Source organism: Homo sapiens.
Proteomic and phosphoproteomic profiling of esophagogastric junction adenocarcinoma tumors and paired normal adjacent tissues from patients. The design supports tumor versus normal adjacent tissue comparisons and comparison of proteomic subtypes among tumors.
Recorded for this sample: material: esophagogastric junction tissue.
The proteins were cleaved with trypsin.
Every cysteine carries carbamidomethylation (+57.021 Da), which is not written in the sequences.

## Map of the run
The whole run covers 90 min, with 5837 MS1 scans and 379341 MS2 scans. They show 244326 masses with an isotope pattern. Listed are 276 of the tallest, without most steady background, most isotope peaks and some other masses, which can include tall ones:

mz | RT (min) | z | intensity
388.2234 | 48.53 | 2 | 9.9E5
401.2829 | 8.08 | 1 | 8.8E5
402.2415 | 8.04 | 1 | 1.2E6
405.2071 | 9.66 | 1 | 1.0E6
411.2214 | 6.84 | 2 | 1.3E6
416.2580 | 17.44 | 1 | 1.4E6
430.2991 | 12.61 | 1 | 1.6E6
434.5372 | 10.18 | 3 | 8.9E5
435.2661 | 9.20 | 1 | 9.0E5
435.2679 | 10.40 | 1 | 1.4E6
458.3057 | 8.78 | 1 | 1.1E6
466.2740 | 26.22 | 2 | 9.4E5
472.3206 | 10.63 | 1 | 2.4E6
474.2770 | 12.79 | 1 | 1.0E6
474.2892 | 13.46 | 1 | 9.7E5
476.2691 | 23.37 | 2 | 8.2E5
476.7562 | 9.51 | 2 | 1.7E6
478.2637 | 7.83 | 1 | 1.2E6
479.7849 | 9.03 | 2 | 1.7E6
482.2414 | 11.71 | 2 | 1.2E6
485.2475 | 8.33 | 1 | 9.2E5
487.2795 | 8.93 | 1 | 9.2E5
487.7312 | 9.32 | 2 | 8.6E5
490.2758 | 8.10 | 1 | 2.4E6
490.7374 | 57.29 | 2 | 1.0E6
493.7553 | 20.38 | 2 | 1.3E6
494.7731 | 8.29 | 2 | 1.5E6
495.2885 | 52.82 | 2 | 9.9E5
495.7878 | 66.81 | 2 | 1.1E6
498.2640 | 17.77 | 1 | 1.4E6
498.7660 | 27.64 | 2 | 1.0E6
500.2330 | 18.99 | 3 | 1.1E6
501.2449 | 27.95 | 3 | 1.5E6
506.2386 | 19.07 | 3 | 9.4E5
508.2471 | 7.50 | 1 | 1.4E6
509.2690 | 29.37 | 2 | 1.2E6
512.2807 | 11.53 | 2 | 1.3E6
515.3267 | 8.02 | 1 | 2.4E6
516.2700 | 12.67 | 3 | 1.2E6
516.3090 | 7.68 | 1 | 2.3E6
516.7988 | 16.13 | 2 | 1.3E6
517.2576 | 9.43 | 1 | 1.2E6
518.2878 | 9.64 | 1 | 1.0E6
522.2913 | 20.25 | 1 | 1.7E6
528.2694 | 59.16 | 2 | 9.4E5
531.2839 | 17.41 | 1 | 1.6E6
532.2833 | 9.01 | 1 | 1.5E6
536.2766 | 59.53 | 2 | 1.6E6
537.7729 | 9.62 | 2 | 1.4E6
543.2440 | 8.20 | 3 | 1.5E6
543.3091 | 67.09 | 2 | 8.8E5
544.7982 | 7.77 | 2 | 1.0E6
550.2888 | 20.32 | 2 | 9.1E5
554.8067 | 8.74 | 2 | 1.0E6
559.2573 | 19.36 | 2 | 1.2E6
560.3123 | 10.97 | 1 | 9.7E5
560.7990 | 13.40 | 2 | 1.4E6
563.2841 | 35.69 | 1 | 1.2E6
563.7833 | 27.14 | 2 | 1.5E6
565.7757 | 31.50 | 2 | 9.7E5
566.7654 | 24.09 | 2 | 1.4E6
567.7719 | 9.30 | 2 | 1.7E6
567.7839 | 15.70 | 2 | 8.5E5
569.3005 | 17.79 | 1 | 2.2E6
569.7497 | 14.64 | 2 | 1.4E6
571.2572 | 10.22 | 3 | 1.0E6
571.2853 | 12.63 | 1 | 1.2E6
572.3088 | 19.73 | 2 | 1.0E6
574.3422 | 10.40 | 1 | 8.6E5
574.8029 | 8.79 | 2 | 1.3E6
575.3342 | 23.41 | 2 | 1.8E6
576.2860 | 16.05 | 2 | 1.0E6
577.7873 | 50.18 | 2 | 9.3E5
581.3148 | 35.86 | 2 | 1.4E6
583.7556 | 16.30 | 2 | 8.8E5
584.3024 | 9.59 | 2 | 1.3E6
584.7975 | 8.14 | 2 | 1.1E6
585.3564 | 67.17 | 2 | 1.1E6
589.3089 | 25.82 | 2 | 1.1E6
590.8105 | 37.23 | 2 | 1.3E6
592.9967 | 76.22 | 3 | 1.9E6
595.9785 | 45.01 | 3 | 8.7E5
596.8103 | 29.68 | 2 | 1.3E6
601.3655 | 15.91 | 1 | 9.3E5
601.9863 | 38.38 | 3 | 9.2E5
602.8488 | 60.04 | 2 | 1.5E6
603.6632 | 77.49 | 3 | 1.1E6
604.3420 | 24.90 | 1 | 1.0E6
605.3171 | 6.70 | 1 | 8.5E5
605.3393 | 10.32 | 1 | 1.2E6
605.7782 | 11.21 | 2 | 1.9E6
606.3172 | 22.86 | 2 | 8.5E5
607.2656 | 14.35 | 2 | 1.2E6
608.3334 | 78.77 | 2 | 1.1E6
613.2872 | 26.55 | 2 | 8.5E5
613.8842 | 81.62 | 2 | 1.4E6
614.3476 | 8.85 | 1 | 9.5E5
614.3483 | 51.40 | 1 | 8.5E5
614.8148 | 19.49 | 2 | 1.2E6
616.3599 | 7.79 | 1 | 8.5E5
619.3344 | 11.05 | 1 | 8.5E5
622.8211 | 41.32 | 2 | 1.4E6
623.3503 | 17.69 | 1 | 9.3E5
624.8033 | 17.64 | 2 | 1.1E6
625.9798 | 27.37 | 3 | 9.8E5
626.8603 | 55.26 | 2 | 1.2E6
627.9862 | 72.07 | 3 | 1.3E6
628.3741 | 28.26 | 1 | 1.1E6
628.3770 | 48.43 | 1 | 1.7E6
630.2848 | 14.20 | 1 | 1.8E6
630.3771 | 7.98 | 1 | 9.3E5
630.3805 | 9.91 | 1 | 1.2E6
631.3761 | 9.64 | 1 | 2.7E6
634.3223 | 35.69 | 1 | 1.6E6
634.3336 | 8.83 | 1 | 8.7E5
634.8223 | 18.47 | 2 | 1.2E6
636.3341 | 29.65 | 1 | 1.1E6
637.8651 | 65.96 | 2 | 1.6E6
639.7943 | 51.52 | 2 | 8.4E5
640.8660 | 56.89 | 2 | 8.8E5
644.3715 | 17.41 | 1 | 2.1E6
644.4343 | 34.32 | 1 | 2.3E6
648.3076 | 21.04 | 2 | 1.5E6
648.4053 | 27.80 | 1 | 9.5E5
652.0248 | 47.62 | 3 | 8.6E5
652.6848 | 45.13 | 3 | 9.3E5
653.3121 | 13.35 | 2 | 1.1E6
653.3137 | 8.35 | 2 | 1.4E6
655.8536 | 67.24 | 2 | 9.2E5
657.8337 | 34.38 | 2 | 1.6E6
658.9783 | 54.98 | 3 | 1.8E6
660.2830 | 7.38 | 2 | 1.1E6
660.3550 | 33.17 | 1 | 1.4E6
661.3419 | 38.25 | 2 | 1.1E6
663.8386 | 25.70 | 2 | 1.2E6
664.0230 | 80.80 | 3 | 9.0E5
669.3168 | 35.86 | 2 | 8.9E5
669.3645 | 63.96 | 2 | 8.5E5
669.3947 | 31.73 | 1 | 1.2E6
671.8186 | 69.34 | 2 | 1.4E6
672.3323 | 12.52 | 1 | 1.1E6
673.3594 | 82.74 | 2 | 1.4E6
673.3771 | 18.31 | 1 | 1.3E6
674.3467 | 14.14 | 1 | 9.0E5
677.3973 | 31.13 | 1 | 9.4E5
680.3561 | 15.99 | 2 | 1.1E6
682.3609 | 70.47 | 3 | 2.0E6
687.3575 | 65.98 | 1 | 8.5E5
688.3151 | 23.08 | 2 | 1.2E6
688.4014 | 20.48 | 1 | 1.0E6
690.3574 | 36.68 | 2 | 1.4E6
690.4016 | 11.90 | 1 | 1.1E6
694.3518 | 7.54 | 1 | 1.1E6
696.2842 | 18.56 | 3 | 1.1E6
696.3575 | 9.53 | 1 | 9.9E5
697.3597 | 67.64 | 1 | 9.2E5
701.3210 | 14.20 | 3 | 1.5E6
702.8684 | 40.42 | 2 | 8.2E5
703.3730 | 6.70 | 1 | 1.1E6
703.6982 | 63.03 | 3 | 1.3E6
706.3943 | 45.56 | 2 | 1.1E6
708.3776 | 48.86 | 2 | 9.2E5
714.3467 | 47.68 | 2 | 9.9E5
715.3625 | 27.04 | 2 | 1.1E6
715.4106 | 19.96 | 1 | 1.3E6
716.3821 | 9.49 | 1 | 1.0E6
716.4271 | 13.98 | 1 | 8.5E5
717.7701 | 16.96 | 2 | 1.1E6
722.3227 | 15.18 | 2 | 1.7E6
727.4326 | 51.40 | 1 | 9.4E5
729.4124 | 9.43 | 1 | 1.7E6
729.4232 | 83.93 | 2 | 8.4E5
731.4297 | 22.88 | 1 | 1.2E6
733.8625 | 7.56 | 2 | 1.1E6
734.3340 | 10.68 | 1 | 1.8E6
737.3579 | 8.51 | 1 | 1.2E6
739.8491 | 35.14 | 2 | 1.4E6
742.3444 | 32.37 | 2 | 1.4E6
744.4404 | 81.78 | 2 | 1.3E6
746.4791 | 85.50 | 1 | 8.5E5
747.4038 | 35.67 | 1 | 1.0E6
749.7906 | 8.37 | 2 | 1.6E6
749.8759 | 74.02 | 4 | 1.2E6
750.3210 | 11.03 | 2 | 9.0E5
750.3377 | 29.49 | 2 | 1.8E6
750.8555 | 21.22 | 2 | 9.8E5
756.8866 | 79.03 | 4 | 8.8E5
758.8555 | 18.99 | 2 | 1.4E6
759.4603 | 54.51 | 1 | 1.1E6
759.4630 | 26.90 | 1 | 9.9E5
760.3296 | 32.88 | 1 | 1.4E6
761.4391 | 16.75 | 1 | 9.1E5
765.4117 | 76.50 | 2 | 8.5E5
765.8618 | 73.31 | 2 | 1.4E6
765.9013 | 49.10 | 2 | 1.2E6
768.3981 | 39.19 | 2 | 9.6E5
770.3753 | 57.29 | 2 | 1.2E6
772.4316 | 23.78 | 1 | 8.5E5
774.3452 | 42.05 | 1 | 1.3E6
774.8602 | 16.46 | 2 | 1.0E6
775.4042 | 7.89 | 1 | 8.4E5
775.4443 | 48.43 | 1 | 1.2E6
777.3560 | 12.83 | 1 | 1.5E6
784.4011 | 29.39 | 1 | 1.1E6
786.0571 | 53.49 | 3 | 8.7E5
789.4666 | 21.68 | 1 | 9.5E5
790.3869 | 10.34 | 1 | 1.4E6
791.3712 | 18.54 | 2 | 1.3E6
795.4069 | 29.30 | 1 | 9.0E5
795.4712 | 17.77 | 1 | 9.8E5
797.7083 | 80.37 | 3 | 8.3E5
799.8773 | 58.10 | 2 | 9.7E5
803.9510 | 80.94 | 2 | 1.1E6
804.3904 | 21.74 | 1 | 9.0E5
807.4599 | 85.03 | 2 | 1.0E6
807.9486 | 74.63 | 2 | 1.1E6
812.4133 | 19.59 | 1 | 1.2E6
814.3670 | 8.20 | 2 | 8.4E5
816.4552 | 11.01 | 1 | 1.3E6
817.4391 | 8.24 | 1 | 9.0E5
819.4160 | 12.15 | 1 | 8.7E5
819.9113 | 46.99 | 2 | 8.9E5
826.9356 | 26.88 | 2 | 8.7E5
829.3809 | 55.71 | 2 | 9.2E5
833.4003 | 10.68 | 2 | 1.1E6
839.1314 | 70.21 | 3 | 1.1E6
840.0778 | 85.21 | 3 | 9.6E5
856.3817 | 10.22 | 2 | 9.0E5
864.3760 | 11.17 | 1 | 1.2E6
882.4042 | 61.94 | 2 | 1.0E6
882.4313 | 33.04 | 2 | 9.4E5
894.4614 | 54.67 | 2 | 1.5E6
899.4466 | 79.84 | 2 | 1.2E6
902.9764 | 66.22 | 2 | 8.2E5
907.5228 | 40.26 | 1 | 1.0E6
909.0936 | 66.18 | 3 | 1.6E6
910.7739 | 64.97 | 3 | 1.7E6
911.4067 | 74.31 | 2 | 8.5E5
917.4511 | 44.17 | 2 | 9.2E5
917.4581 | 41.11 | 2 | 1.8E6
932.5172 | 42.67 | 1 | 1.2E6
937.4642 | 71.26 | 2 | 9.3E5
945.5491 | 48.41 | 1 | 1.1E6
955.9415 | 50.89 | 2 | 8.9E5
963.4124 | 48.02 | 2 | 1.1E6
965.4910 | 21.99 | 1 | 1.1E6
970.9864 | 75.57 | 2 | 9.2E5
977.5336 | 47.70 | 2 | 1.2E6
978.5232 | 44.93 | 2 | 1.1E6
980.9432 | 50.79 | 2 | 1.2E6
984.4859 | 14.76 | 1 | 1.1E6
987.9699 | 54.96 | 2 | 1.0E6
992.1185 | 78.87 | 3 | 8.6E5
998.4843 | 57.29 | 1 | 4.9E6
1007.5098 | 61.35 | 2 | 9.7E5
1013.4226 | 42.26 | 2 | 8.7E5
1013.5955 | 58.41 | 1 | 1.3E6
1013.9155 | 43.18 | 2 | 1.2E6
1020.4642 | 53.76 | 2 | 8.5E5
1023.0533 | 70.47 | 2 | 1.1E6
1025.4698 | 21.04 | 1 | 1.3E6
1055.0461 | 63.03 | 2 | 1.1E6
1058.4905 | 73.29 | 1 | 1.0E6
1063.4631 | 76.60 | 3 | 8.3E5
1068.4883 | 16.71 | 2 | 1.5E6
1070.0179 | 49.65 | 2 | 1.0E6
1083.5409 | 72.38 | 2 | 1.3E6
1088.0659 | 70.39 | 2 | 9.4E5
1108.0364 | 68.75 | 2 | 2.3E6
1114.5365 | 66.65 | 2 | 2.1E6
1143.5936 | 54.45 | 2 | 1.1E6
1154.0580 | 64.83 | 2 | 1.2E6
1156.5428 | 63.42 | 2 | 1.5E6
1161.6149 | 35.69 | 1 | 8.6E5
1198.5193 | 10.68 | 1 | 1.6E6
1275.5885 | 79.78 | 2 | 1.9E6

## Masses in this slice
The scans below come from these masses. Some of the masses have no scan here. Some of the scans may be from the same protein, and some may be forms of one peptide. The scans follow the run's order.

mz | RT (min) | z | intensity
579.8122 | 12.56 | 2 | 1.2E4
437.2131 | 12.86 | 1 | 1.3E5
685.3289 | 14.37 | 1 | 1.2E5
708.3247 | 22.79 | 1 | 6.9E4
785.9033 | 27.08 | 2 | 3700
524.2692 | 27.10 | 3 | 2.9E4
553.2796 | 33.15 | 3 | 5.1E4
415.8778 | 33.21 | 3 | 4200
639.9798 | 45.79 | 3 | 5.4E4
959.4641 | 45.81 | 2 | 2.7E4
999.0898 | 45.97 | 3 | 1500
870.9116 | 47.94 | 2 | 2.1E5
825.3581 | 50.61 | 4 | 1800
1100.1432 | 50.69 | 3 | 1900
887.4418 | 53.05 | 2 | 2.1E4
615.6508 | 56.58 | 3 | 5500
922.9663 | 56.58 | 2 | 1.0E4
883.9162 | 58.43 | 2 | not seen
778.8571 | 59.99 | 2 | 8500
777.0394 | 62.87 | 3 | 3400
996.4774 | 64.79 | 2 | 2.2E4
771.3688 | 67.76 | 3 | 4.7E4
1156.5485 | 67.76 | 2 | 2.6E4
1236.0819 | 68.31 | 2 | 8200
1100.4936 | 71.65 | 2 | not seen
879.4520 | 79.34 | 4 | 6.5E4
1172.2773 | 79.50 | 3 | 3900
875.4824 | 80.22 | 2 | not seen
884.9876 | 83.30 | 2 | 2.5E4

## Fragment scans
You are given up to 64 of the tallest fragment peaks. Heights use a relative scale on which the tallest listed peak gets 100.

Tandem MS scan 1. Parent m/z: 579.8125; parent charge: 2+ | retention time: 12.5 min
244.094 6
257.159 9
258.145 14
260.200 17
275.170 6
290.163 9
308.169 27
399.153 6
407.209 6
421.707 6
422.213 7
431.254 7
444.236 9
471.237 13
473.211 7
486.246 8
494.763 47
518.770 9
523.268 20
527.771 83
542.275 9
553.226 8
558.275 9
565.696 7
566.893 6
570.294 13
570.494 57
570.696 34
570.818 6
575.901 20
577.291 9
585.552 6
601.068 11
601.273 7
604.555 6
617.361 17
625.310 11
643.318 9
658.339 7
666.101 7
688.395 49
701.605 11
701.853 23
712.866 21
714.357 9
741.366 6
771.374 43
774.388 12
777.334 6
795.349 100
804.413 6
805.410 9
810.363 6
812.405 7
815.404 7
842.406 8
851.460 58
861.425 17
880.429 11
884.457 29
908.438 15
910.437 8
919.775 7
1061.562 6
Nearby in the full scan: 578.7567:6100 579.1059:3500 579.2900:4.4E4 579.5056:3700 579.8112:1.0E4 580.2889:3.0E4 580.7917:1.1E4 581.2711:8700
Assignments:
275.17 → y2
617.36 → y5
688.40 → y6
851.46 → y7
494.76 → y8++
523.27 → y9++
308.17 → b3
471.24 → b4
542.28 → b5
643.32 → b6
771.37 → b7
884.46 → b8
257.16 → y2-H2O
258.15 → y2-NH3
486.25 → y8-NH3++
290.16 → b3-H2O
625.31 → b6-H2O
473.21 → internal-HYAT
Peptide matches: {"LGHYATQLQK": "very high"}

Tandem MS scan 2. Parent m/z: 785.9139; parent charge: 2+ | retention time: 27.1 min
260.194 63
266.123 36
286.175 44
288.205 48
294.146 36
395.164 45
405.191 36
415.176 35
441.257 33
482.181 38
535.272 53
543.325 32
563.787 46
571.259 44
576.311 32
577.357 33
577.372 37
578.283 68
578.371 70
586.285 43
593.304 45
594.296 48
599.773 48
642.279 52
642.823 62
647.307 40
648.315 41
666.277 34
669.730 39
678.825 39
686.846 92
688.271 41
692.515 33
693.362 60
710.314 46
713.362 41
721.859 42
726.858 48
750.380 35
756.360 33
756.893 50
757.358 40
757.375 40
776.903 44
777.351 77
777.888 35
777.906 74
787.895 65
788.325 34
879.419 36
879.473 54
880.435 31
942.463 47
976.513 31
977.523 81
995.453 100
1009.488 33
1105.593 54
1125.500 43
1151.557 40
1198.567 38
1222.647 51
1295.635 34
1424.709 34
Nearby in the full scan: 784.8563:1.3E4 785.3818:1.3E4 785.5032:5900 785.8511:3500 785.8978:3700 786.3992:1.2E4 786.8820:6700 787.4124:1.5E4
Assignments:
260.19 → y2
577.37 → y5
977.52 → y9
1105.59 → y10
721.86 → y13++
594.30 → b5
693.36 → b6
750.38 → b7
879.42 → b8
599.77 → b11++
1424.71 → b13
713.36 → y13-NH3++
647.31 → b12-H2O++
776.90 → precursor-H2O++
395.16 → internal-EHQ
Peptide matches: {"KAEHQVGEDGFLLK": "very high"}

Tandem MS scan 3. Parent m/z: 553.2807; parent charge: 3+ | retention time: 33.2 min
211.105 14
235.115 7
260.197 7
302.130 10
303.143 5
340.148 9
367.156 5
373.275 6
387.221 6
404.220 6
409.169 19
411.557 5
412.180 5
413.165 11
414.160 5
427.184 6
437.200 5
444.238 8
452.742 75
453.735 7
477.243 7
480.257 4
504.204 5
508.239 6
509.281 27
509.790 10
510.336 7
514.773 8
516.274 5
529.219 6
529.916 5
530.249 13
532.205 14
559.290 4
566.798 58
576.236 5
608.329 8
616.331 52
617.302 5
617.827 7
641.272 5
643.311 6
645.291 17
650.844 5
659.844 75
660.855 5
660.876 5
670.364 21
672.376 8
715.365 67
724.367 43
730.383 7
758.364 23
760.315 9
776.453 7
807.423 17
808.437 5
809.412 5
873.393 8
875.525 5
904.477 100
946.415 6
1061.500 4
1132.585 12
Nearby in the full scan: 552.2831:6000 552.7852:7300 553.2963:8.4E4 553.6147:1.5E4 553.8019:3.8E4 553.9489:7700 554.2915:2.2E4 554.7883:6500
Assignments:
260.20 → y2
373.28 → y3
510.34 → y4
670.36 → y5
807.42 → y6
404.22 → y6++
904.48 → y7
452.74 → y7++
509.28 → y8++
1132.59 → y9
566.80 → y9++
616.33 → y10++
659.84 → y11++
724.37 → y12++
516.27 → y13+++
211.11 → b2
340.15 → b3
427.18 → b4
641.27 → b6
650.84 → y11-H2O++
715.37 → y12-H2O++
409.17 → b4-H2O
508.24 → b5-H2O
235.12 → internal-PH
302.13 → internal-SVD
532.21 → internal-PHCH
645.29 → internal-PHCHL
Peptide matches: {"[Glu->pyro-Glu]-EVESVDLPHCHLIK": "moderate"}

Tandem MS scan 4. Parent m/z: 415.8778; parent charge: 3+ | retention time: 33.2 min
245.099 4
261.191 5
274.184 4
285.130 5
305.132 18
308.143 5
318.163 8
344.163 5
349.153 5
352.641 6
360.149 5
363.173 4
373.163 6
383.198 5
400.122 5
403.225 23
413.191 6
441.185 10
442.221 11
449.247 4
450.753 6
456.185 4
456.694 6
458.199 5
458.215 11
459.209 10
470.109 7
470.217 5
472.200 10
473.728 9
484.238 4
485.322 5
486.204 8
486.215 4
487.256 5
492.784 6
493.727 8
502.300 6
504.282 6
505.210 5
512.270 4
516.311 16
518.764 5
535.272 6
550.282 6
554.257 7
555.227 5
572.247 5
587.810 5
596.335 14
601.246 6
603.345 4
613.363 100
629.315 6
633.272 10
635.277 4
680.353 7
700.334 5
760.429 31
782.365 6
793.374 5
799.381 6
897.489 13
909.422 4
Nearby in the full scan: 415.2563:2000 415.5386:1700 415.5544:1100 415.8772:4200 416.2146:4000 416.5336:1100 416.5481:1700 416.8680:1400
Assignments:
274.18 → y2
403.23 → y3
516.31 → y4
613.36 → y5
760.43 → y6
897.49 → y7
449.25 → y7++
486.20 → b4
633.27 → b5
596.34 → y5-NH3
285.13 → internal-HF
413.19 → internal-QHF
Peptide matches: {"YGQHFPIEVR": "very high"}

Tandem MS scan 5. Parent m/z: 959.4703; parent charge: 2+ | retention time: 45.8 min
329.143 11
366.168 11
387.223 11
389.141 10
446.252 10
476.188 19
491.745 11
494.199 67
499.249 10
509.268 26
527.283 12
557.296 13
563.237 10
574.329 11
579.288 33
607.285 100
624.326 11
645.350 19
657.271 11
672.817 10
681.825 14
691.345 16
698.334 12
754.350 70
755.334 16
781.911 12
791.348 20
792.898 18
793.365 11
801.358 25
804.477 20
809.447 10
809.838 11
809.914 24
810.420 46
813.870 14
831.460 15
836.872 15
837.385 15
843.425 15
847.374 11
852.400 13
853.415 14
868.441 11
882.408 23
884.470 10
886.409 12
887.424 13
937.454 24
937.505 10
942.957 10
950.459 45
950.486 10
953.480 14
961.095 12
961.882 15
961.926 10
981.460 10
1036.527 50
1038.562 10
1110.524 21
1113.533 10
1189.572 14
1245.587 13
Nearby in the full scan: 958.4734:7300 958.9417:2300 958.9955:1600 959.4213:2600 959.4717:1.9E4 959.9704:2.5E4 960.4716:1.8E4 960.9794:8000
Assignments:
446.25 → y4
574.33 → y5
645.35 → y6
937.45 → y8
1036.53 → y9
809.91 → y14++
494.20 → b5
607.29 → b6
754.35 → b7
882.41 → b8
981.46 → b9
1110.52 → b10
672.82 → b12++
801.36 → b14++
836.87 → b15++
886.41 → b16++
557.30 → y5-NH3
476.19 → b5-H2O
579.29 → a6
953.48 → a9
950.46 → precursor-H2O++
329.14 → internal-AQE
810.42 → y14++ isotope
Peptide matches: {"SPDGHLFQVEYAQEAVK": "very high"}

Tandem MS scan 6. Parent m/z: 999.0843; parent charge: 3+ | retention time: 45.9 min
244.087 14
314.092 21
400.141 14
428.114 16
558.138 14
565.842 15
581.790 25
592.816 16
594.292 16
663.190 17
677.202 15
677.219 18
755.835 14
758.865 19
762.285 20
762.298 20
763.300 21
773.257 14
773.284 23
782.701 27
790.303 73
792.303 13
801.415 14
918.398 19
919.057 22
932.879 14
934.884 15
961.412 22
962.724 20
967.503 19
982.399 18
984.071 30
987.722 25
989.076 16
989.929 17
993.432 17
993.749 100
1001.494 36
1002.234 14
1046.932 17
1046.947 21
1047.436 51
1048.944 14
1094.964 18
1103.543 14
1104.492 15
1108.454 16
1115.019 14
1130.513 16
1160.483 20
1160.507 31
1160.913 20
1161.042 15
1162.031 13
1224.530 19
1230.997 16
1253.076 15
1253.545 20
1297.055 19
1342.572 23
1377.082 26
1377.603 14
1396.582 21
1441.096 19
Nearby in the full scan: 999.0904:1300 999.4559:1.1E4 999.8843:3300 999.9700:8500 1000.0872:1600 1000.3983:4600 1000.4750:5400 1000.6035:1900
Assignments:
932.88 → y16++
989.93 → y17++
1046.93 → y18++
1224.53 → y21++
1253.08 → y22++
1441.10 → y25++
677.22 → b6
790.30 → b7
1094.96 → y19-NH3++
773.28 → b7-NH3
Peptide matches: {"NECSGEILNNCCVMEYHQATGTLSAH": "moderate"}

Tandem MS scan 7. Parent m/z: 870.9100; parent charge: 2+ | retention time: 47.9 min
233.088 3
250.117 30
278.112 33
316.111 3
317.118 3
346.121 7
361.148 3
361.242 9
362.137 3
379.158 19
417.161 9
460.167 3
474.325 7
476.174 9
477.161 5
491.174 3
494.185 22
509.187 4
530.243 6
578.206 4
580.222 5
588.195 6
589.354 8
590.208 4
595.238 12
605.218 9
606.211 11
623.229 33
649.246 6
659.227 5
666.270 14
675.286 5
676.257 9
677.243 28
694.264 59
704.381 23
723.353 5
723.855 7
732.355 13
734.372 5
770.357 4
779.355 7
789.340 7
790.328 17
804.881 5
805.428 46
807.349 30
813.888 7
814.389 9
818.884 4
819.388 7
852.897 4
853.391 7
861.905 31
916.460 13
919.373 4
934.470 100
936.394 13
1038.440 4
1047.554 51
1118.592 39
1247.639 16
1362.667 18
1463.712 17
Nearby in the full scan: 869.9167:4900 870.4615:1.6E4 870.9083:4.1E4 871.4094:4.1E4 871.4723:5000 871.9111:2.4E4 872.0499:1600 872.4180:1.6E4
Assignments:
361.24 → y3
474.33 → y4
589.35 → y5
704.38 → y6
805.43 → y7
934.47 → y8
1047.55 → y9
1118.59 → y10
1247.64 → y11
1362.67 → y12
1463.71 → y13
732.36 → y13++
813.89 → y14++
278.11 → b2
379.16 → b3
494.19 → b4
623.23 → b5
694.26 → b6
807.35 → b7
936.39 → b8
916.46 → y8-H2O
723.35 → y13-H2O++
723.86 → y13-NH3++
804.88 → y14-H2O++
361.15 → b3-H2O
362.14 → b3-NH3
476.17 → b4-H2O
477.16 → b4-NH3
605.22 → b5-H2O
606.21 → b5-NH3
676.26 → b6-H2O
677.24 → b6-NH3
789.34 → b7-H2O
790.33 → b7-NH3
919.37 → b8-NH3
250.12 → a2
595.24 → a5
666.27 → a6
779.36 → a7
861.91 → precursor-H2O++
316.11 → internal-DEA
346.12 → internal-TDE
417.16 → internal-TDEA
509.19 → internal-YTDE
814.39 → y14++ isotope
Peptide matches: {"NYTDEAIETDDLTIK": "very high"}

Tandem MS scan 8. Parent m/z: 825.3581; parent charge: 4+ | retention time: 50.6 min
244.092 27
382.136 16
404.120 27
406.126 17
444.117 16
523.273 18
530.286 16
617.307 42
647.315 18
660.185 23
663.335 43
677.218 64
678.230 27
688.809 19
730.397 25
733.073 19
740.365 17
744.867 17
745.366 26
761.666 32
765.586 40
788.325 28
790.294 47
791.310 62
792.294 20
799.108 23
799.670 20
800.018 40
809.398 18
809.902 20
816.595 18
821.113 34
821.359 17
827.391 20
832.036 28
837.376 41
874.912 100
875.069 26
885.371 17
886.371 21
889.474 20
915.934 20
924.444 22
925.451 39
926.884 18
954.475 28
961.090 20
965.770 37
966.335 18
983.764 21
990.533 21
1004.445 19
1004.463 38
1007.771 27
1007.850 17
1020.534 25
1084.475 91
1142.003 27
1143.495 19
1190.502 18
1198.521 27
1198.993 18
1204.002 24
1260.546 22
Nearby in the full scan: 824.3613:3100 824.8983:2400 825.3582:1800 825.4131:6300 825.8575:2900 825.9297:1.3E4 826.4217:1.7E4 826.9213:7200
Assignments:
530.29 → y4
617.31 → y5
730.40 → y6
663.34 → y12++
744.87 → y13++
809.40 → y14++
874.91 → y15++
924.44 → y16++
1004.46 → y17++
1084.48 → y18++
1198.52 → y20++
965.77 → y25+++
244.09 → b2
404.12 → b3
677.22 → b6
790.29 → b7
915.93 → y16-NH3++
660.19 → b6-NH3
885.37 → b8-H2O
886.37 → b8-NH3
821.11 → precursor-NH3++++
745.37 → y13++ isotope
809.90 → y14++ isotope
821.36 → precursor-NH3++++ isotope
Peptide matches: {"NECSGEILNNCCVMEYHQATGTLSAHFR": "very high"}

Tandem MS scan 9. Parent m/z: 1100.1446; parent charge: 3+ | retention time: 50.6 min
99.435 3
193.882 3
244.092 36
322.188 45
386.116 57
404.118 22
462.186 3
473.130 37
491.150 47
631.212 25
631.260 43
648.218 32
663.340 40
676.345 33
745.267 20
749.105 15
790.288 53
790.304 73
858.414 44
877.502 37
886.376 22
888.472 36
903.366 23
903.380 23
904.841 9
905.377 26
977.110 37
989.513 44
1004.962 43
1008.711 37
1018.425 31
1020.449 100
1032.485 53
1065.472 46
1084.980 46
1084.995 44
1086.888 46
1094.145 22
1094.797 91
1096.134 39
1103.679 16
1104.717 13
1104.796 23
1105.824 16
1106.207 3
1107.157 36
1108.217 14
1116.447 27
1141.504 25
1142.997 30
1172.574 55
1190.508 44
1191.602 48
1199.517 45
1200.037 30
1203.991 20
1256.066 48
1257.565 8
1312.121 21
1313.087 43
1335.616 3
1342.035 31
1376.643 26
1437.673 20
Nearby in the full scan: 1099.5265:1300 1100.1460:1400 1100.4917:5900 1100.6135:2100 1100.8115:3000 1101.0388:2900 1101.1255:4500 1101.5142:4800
The same neutral mass as scan 8, at another charge and at about the same time. Recurring here: that scan's b2, b3, b7 and y12++.
Assignments:
322.19 → y2
888.47 → y8
989.51 → y9
663.34 → y12++
1141.50 → y19++
244.09 → b2
404.12 → b3
491.15 → b4
790.30 → b7
903.38 → b8
386.12 → b3-H2O
886.38 → b8-NH3
1094.15 → precursor-H2O+++
Peptide matches: {"NECSGEILNNCCVMEYHQATGTLSAHFR": "high"}

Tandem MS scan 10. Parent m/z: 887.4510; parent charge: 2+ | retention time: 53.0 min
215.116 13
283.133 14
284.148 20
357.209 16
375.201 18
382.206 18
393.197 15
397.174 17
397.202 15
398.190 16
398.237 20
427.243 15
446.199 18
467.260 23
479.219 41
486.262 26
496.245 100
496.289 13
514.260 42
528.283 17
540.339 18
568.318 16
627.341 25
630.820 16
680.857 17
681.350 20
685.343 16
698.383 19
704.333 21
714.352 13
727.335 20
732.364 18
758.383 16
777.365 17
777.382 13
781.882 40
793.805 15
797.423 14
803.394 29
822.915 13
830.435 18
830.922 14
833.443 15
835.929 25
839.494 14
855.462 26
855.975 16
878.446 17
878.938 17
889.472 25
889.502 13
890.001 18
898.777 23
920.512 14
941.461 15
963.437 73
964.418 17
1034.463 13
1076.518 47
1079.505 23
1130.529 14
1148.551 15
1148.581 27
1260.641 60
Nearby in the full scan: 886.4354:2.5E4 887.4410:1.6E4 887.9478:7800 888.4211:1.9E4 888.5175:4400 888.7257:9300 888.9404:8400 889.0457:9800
Assignments:
704.33 → y6
803.39 → y7
963.44 → y8
1076.52 → y9
1260.64 → y11
630.82 → y11++
830.44 → y15++
514.26 → b5
627.34 → b6
698.38 → b7
1130.53 → y10-NH3
496.25 → b5-H2O
681.35 → b7-NH3
486.26 → a5
878.45 → precursor-H2O++
878.94 → precursor-NH3++
Peptide matches: {"NVNSVIAICVDGTFHK": "high"}

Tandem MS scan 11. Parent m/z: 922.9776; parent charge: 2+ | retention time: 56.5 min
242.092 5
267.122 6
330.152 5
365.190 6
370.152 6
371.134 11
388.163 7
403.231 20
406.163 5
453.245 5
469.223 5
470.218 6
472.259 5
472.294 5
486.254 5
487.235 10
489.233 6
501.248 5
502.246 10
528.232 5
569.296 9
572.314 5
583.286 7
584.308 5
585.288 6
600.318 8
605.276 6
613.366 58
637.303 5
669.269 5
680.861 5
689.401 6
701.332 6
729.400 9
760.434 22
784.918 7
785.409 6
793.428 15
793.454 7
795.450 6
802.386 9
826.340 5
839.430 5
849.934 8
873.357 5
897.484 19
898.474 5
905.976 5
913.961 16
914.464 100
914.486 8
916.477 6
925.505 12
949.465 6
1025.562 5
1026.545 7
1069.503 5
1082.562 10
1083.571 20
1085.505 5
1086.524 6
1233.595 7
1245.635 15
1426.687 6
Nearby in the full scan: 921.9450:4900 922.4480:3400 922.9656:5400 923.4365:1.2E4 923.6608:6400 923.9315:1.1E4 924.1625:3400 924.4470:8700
Against scan 4, the neutral mass is about 599.33 Da heavier. The peaks in common include scan 4's y3, y5, y6 and y7.
Assignments:
403.23 → y3
613.37 → y5
760.43 → y6
897.48 → y7
1025.56 → y8
1082.56 → y9
1245.64 → y10
729.40 → y12++
793.43 → y13++
388.16 → b3
487.24 → b4
600.32 → b5
1085.51 → b9
784.92 → y13-NH3++
849.93 → y14-H2O++
242.09 → b2-H2O
370.15 → b3-H2O
371.13 → b3-NH3
469.22 → b4-H2O
583.29 → b5-NH3
802.39 → b7-H2O
913.96 → precursor-H2O++
914.46 → precursor-NH3++
472.26 → internal-MQVL
Peptide matches: {"QMQVLYGQHFPIEVR": "very high"}

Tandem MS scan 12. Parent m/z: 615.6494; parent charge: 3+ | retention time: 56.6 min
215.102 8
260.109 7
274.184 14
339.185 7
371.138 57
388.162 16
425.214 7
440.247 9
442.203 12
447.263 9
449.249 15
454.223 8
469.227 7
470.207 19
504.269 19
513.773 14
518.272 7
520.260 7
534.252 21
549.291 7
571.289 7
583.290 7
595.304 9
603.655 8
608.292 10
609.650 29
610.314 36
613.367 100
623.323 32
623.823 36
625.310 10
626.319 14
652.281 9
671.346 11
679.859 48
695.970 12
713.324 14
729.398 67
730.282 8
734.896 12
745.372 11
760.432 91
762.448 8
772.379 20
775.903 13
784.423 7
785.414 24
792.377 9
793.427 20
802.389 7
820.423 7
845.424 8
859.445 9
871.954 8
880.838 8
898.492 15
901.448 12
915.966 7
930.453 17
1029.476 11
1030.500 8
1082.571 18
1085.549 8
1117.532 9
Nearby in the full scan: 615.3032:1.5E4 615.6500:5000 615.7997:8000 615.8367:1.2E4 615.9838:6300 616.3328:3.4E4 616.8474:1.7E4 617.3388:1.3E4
Same neutral mass as scan 11, at another charge and at about the same time. Shared peaks include that scan's b3, y5, y6, y9, y12++ and y13++.
Assignments:
274.18 → y2
613.37 → y5
760.43 → y6
449.25 → y7++
1082.57 → y9
623.32 → y10++
679.86 → y11++
729.40 → y12++
793.43 → y13++
260.11 → b2
388.16 → b3
440.25 → y7-H2O++
504.27 → y8-H2O++
671.35 → y11-NH3++
784.42 → y13-H2O++
371.14 → b3-NH3
469.23 → b4-H2O
470.21 → b4-NH3
583.29 → b5-NH3
745.37 → b6-H2O
802.39 → b7-H2O
930.45 → b8-H2O
534.25 → b9-H2O++
608.29 → b10-NH3++
609.65 → precursor-H2O+++
623.82 → y10++ isotope
Peptide matches: {"QMQVLYGQHFPIEVR": "very high"}

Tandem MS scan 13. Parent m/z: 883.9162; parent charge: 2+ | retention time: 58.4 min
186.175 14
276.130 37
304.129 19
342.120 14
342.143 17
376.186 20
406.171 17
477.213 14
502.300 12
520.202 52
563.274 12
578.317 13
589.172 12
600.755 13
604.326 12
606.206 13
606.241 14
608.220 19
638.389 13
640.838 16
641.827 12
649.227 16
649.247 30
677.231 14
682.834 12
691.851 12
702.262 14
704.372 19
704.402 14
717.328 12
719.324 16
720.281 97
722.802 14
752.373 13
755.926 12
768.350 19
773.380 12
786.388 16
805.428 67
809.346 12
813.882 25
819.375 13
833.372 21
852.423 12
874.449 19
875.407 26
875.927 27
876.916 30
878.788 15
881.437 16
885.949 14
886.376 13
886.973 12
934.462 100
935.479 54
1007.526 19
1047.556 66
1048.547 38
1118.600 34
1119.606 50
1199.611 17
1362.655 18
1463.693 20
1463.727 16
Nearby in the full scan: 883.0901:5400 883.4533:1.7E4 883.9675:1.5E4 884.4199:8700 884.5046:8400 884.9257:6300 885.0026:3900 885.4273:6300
Against scan 7, the neutral mass is about 26.01 Da heavier. Shared peaks include scan 7's y6, y7, y8, y9, y10, y12, y13 and y14++. Moved by the same mass: scan 7's b2 to 304.13, b4 to 520.20, b5 to 649.25, b6 to 720.28, b7 to 833.37.
Assignments:
704.37 → y6
805.43 → y7
934.46 → y8
1047.56 → y9
1118.60 → y10
1362.66 → y12
1463.73 → y13
813.88 → y14++
304.13 → b2
520.20 → b4
649.25 → b5
720.28 → b6
833.37 → b7
702.26 → b6-H2O
276.13 → a2
875.41 → precursor-NH3++
Peptide matches: {"[Delta:H(2)C(2)]-NYTDEAIETDDLTIK": "high"}

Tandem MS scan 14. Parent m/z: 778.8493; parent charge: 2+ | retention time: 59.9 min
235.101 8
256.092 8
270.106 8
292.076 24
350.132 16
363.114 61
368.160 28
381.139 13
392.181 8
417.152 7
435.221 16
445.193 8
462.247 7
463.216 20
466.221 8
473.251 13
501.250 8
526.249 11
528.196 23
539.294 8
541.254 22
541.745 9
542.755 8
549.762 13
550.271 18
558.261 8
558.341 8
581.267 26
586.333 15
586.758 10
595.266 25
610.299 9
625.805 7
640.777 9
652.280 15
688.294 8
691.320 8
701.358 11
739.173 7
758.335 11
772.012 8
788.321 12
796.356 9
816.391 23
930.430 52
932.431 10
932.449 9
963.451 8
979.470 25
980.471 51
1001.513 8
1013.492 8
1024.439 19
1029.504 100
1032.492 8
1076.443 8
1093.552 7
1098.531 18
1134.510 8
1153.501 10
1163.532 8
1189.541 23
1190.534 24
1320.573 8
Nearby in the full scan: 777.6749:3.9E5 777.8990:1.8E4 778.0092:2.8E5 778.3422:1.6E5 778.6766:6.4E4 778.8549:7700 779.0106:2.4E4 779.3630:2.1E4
Assignments:
368.16 → y3
528.20 → y4
473.25 → b4
586.33 → b5
701.36 → b6
816.39 → b7
930.43 → b8
1029.50 → b9
1189.54 → b10
595.27 → b10++
1320.57 → b11
586.76 → b10-NH3++
652.28 → b11-NH3++
558.34 → a5
363.11 → internal-CMA
1190.53 → b10 isotope
Peptide matches: {"KICALDDNVCMAF": "very high"}

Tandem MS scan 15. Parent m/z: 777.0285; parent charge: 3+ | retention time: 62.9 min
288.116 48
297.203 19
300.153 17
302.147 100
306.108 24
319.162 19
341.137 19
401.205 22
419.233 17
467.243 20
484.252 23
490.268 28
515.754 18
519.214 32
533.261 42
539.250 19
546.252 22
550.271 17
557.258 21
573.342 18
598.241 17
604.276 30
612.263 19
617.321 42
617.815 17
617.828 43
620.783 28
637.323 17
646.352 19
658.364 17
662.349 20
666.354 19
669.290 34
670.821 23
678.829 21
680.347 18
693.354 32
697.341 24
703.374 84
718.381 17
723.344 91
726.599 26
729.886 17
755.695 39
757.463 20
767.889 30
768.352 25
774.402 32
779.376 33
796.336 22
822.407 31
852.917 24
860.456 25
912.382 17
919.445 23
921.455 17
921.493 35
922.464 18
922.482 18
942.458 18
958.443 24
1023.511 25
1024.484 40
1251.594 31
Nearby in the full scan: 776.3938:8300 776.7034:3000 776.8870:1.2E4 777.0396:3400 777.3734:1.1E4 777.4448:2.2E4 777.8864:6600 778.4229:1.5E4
Assignments:
533.26 → y5
646.35 → y6
703.37 → y7
774.40 → y8
921.49 → y9
Peptide matches: {"KICALDDNVCM[Oxidation]AFAGLTADAR with an M+1 precursor": "low", "KICALDDN[Deamidated]VCM[Oxidation]AFAGLTADAR": "very low"}

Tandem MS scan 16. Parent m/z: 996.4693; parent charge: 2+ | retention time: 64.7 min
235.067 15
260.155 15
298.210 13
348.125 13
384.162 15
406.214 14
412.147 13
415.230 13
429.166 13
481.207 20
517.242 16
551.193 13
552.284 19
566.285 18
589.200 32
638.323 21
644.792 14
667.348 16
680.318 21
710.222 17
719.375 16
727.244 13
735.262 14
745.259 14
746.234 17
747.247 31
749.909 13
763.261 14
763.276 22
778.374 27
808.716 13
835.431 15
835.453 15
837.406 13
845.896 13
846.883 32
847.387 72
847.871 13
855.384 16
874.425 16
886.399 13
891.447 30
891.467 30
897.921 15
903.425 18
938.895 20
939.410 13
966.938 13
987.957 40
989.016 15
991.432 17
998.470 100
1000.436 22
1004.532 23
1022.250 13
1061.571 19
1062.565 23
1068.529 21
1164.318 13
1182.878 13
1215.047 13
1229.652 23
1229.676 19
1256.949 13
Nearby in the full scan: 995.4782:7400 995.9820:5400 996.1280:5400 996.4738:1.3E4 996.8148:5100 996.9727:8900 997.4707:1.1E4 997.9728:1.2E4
Assignments:
778.37 → y7
891.47 → y8
1004.53 → y9
1061.57 → y10
1229.65 → y12
429.17 → b4
589.20 → b5
763.26 → b7
874.43 → y8-NH3
412.15 → b4-NH3
745.26 → b7-H2O
746.23 → b7-NH3
987.96 → precursor-NH3++
1062.57 → y10 isotope
Peptide matches: {"EANNCSSPAGILVDAMSQK": "high"}

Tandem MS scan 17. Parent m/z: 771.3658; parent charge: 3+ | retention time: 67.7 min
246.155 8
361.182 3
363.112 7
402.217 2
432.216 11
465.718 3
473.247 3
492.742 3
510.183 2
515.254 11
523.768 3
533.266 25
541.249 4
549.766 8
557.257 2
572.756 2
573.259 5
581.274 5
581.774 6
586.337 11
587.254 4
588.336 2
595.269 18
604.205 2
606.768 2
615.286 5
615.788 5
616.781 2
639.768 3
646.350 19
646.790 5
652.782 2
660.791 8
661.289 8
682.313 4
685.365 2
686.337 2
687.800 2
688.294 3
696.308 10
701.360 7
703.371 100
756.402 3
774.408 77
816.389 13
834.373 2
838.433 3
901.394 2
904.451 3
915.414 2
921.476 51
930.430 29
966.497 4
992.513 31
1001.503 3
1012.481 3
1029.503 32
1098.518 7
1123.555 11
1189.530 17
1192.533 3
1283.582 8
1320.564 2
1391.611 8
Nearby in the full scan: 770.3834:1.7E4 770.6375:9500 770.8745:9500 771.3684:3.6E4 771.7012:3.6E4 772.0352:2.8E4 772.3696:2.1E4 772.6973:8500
Against scan 14, this peptide measures about 755.39 Da heavier. The peaks in common include that scan's b5, b6, b7, b8, b9, b10, b10++ and b11. Shifted by that mass: scan 14's y3 to 1123.56 (y11 here), y4 to 1283.58 (y12 here).
Assignments:
246.16 → y2
361.18 → y3
432.22 → y4
533.27 → y5
646.35 → y6
703.37 → y7
774.41 → y8
921.48 → y9
992.51 → y10
1123.56 → y11
1283.58 → y12
402.22 → b3
586.34 → b5
701.36 → b6
816.39 → b7
930.43 → b8
465.72 → b8++
1029.50 → b9
515.25 → b9++
1189.53 → b10
595.27 → b10++
1320.56 → b11
660.79 → b11++
1391.61 → b12
696.31 → b12++
685.37 → y7-H2O
756.40 → y8-H2O
904.45 → y9-NH3
1012.48 → b9-NH3
687.80 → b12-NH3++
1001.50 → a9
363.11 → internal-CMA
510.18 → internal-CMAF
661.29 → b11++ isotope
Peptide matches: {"KICALDDNVCMAFAGLTADAR": "very high"}

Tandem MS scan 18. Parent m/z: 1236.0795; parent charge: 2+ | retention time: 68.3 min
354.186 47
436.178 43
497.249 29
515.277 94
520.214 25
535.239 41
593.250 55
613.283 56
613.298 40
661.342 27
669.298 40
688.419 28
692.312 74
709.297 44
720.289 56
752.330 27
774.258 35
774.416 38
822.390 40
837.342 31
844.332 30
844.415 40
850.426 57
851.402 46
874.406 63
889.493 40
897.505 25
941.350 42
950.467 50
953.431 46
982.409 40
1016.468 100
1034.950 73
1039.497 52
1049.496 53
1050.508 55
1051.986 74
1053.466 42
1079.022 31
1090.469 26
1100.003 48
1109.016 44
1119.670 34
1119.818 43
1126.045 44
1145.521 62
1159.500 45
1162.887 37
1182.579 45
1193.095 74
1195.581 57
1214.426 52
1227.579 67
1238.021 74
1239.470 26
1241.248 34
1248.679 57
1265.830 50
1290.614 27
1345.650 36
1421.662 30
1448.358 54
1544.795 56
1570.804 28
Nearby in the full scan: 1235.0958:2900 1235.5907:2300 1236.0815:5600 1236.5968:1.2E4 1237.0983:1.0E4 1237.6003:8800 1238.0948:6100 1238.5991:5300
Assignments:
436.18 → y3
709.30 → y5
837.34 → y6
1049.50 → y8
1421.66 → y12
613.30 → b6
1090.47 → b12-NH3
1290.61 → b14-NH3
1227.58 → precursor-NH3++
1050.51 → y8 isotope
Peptide matches: {"QQLAGN[Deamidated]GGPPEGSLDVLQSWCEK": "low"}

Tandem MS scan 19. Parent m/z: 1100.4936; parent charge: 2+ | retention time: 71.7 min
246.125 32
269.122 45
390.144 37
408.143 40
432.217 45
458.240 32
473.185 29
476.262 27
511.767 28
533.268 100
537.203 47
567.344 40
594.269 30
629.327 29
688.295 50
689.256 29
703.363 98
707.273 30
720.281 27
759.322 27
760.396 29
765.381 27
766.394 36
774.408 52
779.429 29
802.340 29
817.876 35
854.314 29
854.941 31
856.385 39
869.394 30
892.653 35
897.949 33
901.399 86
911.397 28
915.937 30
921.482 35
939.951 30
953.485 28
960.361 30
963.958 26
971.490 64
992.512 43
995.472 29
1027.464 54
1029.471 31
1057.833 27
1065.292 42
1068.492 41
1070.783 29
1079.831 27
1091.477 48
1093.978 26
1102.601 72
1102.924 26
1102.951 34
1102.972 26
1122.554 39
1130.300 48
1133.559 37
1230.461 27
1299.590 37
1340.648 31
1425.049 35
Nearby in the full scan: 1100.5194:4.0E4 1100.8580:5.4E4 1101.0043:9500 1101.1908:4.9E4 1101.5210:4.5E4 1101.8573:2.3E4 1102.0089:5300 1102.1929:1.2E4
Against scan 17, this peptide measures about 112.10 Da lighter. Shared peaks include scan 17's y4, y5, y7, y8, y9 and y10.
Assignments:
432.22 → y4
533.27 → y5
703.36 → y7
774.41 → y8
921.48 → y9
992.51 → y10
1299.59 → y12
458.24 → b4
688.30 → b6
802.34 → b7
901.40 → b8
629.33 → y6-NH3
246.13 → a2
1068.49 → precursor-CH4SO++
1091.48 → precursor-H2O++
Peptide matches: {"ICALDDNVCM[Oxidation]AFAGLTADAR": "very high"}

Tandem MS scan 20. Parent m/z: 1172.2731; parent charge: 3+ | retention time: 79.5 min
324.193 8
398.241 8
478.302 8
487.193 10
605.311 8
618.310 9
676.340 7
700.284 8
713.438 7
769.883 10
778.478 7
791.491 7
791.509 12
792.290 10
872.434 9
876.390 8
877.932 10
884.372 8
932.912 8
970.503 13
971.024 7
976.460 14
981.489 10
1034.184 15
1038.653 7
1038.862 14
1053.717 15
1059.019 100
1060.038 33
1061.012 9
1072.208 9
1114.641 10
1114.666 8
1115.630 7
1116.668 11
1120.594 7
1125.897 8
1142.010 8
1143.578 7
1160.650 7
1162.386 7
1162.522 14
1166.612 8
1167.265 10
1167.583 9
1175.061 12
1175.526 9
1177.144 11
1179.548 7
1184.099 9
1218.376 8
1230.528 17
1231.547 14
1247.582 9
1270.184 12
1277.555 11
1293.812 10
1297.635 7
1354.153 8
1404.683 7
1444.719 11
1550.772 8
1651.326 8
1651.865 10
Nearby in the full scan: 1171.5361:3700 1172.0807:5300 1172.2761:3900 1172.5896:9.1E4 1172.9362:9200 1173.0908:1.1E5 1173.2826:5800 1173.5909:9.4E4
Assignments:
676.34 → y6
976.46 → y9
1162.52 → y10
1247.58 → y23++
1550.77 → y29++
1120.59 → b22++
1177.14 → b23++
1270.18 → b24++
1142.01 → y21-NH3++
791.51 → b8-H2O
1166.61 → precursor-NH3+++
Peptide matches: {"TLSLPVVVIVHGSQDHNATATVLWDNAFAEPGR": "low"}

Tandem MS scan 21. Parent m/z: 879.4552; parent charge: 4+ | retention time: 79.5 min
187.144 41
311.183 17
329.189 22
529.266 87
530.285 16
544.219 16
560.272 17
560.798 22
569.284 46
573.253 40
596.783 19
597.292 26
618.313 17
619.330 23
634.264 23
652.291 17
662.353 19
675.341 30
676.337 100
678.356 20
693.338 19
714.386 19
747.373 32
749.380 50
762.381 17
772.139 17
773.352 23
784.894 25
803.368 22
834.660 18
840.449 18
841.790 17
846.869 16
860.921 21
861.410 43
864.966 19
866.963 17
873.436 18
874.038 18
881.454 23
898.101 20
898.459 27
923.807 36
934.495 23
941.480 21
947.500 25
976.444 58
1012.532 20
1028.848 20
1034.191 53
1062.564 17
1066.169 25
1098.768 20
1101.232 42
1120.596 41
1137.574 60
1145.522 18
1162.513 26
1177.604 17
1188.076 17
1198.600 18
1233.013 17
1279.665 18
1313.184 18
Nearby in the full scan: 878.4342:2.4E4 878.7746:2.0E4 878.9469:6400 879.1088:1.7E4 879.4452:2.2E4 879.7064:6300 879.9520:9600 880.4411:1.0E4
Assignments:
329.19 → y3
529.27 → y5
676.34 → y6
747.37 → y7
861.41 → y8
976.44 → y9
1162.51 → y10
1034.19 → y29+++
934.50 → b18++
714.39 → b21+++
1120.60 → b22++
573.25 → y10-NH3++
1062.56 → b21-NH3++
187.14 → a2
Peptide matches: {"TLSLPVVVIVHGSQDHNATATVLWDNAFAEPGR": "high"}

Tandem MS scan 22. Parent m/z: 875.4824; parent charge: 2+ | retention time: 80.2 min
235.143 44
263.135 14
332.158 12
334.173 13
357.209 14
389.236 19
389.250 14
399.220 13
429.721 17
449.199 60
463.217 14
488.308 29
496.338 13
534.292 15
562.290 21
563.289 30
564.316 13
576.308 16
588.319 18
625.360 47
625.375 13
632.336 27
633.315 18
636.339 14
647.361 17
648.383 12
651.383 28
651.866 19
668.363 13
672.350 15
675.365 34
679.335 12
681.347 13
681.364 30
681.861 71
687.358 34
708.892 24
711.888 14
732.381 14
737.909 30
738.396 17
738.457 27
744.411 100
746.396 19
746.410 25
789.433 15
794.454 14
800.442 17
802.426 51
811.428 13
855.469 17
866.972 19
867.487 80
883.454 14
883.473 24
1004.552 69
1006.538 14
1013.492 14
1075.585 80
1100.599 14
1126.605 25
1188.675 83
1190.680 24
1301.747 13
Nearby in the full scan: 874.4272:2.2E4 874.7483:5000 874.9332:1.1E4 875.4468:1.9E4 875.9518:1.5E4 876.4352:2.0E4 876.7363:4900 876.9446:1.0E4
Assignments:
389.24 → y3
488.31 → y4
625.36 → y5
738.46 → y6
867.49 → y7
1004.55 → y8
1075.59 → y9
1188.68 → y10
1301.75 → y11
651.38 → y11++
708.89 → y12++
744.41 → y13++
263.14 → b2
334.17 → b3
449.20 → b4
562.29 → b5
675.37 → b6
746.41 → b7
883.47 → b8
681.36 → b12++
737.91 → b13++
802.43 → b14++
672.35 → b12-H2O++
235.14 → a2
534.29 → a5
855.47 → a8
866.97 → precursor-NH3++
399.22 → internal-VADI
Peptide matches: {"YVADILAHEIHVLEK": "very high"}

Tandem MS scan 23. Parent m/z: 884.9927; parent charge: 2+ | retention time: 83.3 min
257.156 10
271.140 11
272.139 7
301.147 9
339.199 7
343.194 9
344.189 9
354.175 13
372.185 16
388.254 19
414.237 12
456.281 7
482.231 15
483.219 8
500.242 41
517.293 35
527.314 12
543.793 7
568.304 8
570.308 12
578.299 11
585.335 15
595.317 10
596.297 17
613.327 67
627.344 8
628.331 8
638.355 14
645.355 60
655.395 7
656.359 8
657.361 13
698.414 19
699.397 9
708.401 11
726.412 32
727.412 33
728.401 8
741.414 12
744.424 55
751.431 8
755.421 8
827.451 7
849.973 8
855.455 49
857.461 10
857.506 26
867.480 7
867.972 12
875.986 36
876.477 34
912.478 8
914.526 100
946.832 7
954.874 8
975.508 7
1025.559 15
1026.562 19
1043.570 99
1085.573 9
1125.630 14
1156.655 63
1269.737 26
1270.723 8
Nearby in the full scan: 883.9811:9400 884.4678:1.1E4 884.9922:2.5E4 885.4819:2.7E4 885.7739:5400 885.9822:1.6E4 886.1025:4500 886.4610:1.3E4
Assignments:
388.25 → y3
517.29 → y4
645.36 → y5
744.42 → y6
857.51 → y7
914.53 → y8
1043.57 → y9
1156.66 → y10
1269.74 → y11
699.40 → y12++
271.14 → b3
372.19 → b4
500.24 → b5
613.33 → b6
726.41 → b7
855.46 → b8
912.48 → b9
1025.56 → b10
627.34 → y5-H2O
628.33 → y5-NH3
741.41 → y13-NH3++
354.18 → b4-H2O
482.23 → b5-H2O
483.22 → b5-NH3
595.32 → b6-H2O
596.30 → b6-NH3
708.40 → b7-H2O
344.19 → a4
585.34 → a6
698.41 → a7
875.99 → precursor-H2O++
876.48 → precursor-NH3++
301.15 → internal-QAT
343.19 → internal-TQL
414.24 → internal-ATQL
456.28 → internal-TQLL
1026.56 → b10 isotope
Peptide matches: {"AQATQLLEGLVQELQK": "very high"}

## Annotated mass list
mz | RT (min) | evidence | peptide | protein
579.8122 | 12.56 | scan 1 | LGHYATQLQK | STAT5A
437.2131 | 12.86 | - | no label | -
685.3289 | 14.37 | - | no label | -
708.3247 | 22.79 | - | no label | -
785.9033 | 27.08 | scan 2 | KAEHQVGEDGFLLK | STAT5A (or a close relative)
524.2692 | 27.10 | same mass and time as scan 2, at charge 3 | KAEHQVGEDGFLLK | STAT5A (or a close relative)
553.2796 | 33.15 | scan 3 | [Glu->pyro-Glu]-EVESVDLPHCHLIK (uncertain) | PON2, if the peptide is right
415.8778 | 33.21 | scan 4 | YGQHFPIEVR | STAT5A (or a close relative)
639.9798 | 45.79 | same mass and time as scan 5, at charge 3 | SPDGHLFQVEYAQEAVK | PSMA7 (or a close relative)
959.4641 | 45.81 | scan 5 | SPDGHLFQVEYAQEAVK | PSMA7 (or a close relative)
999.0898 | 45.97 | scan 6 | NECSGEILNNCCVMEYHQATGTLSAH (uncertain) | STAT5A, if the peptide is right
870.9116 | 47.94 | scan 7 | NYTDEAIETDDLTIK | PSMA7
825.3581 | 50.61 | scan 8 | NECSGEILNNCCVMEYHQATGTLSAHFR | STAT5A
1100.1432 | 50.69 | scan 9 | NECSGEILNNCCVMEYHQATGTLSAHFR | STAT5A
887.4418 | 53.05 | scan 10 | NVNSVIAICVDGTFHK | WDR45
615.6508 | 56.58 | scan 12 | QMQVLYGQHFPIEVR | STAT5A
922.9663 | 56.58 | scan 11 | QMQVLYGQHFPIEVR | STAT5A
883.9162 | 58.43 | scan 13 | [Delta:H(2)C(2)]-NYTDEAIETDDLTIK | PSMA7
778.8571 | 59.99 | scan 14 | KICALDDNVCMAF | PSMA7
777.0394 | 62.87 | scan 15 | KICALDDNVCM[Oxidation]AFAGLTADAR with an M+1 precursor (only a guess) | PSMA7, if the peptide is right
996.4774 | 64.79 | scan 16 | EANNCSSPAGILVDAMSQK | STAT5A
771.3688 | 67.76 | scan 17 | KICALDDNVCMAFAGLTADAR | PSMA7
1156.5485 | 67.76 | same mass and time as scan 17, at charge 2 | KICALDDNVCMAFAGLTADAR | PSMA7
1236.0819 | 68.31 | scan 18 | QQLAGN[Deamidated]GGPPEGSLDVLQSWCEK (uncertain) | STAT5A (or a close relative), if the peptide is right
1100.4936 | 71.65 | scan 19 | ICALDDNVCM[Oxidation]AFAGLTADAR | PSMA7
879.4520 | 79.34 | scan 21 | TLSLPVVVIVHGSQDHNATATVLWDNAFAEPGR | STAT5A
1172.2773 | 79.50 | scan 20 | TLSLPVVVIVHGSQDHNATATVLWDNAFAEPGR (uncertain) | STAT5A, if the peptide is right
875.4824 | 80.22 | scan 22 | YVADILAHEIHVLEK | PON2
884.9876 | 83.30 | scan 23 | AQATQLLEGLVQELQK | STAT5A

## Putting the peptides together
- Scans 1, 2, 4, 8, 9, 11, 12, 16, 21 and 23: 8 peptides of Signal transducer and activator of transcription 5A (STAT5A, P42229). These scans cover residues 17-31, 55-84, 87-96, 122-140, 390-417 and 461-493 of its 794 residues. 2 of the peptides could also come from a close relative. Scans 6, 18 and 20 may belong here too.
- Scans 5, 7, 13, 14, 17 and 19: 5 peptides of Proteasome subunit alpha type-7 (PSMA7, O14818). These scans cover residues 11-27, 61-81 and 175-189 of its 248 residues. 1 of the peptides could also come from a close relative. Scan 15 may belong here too.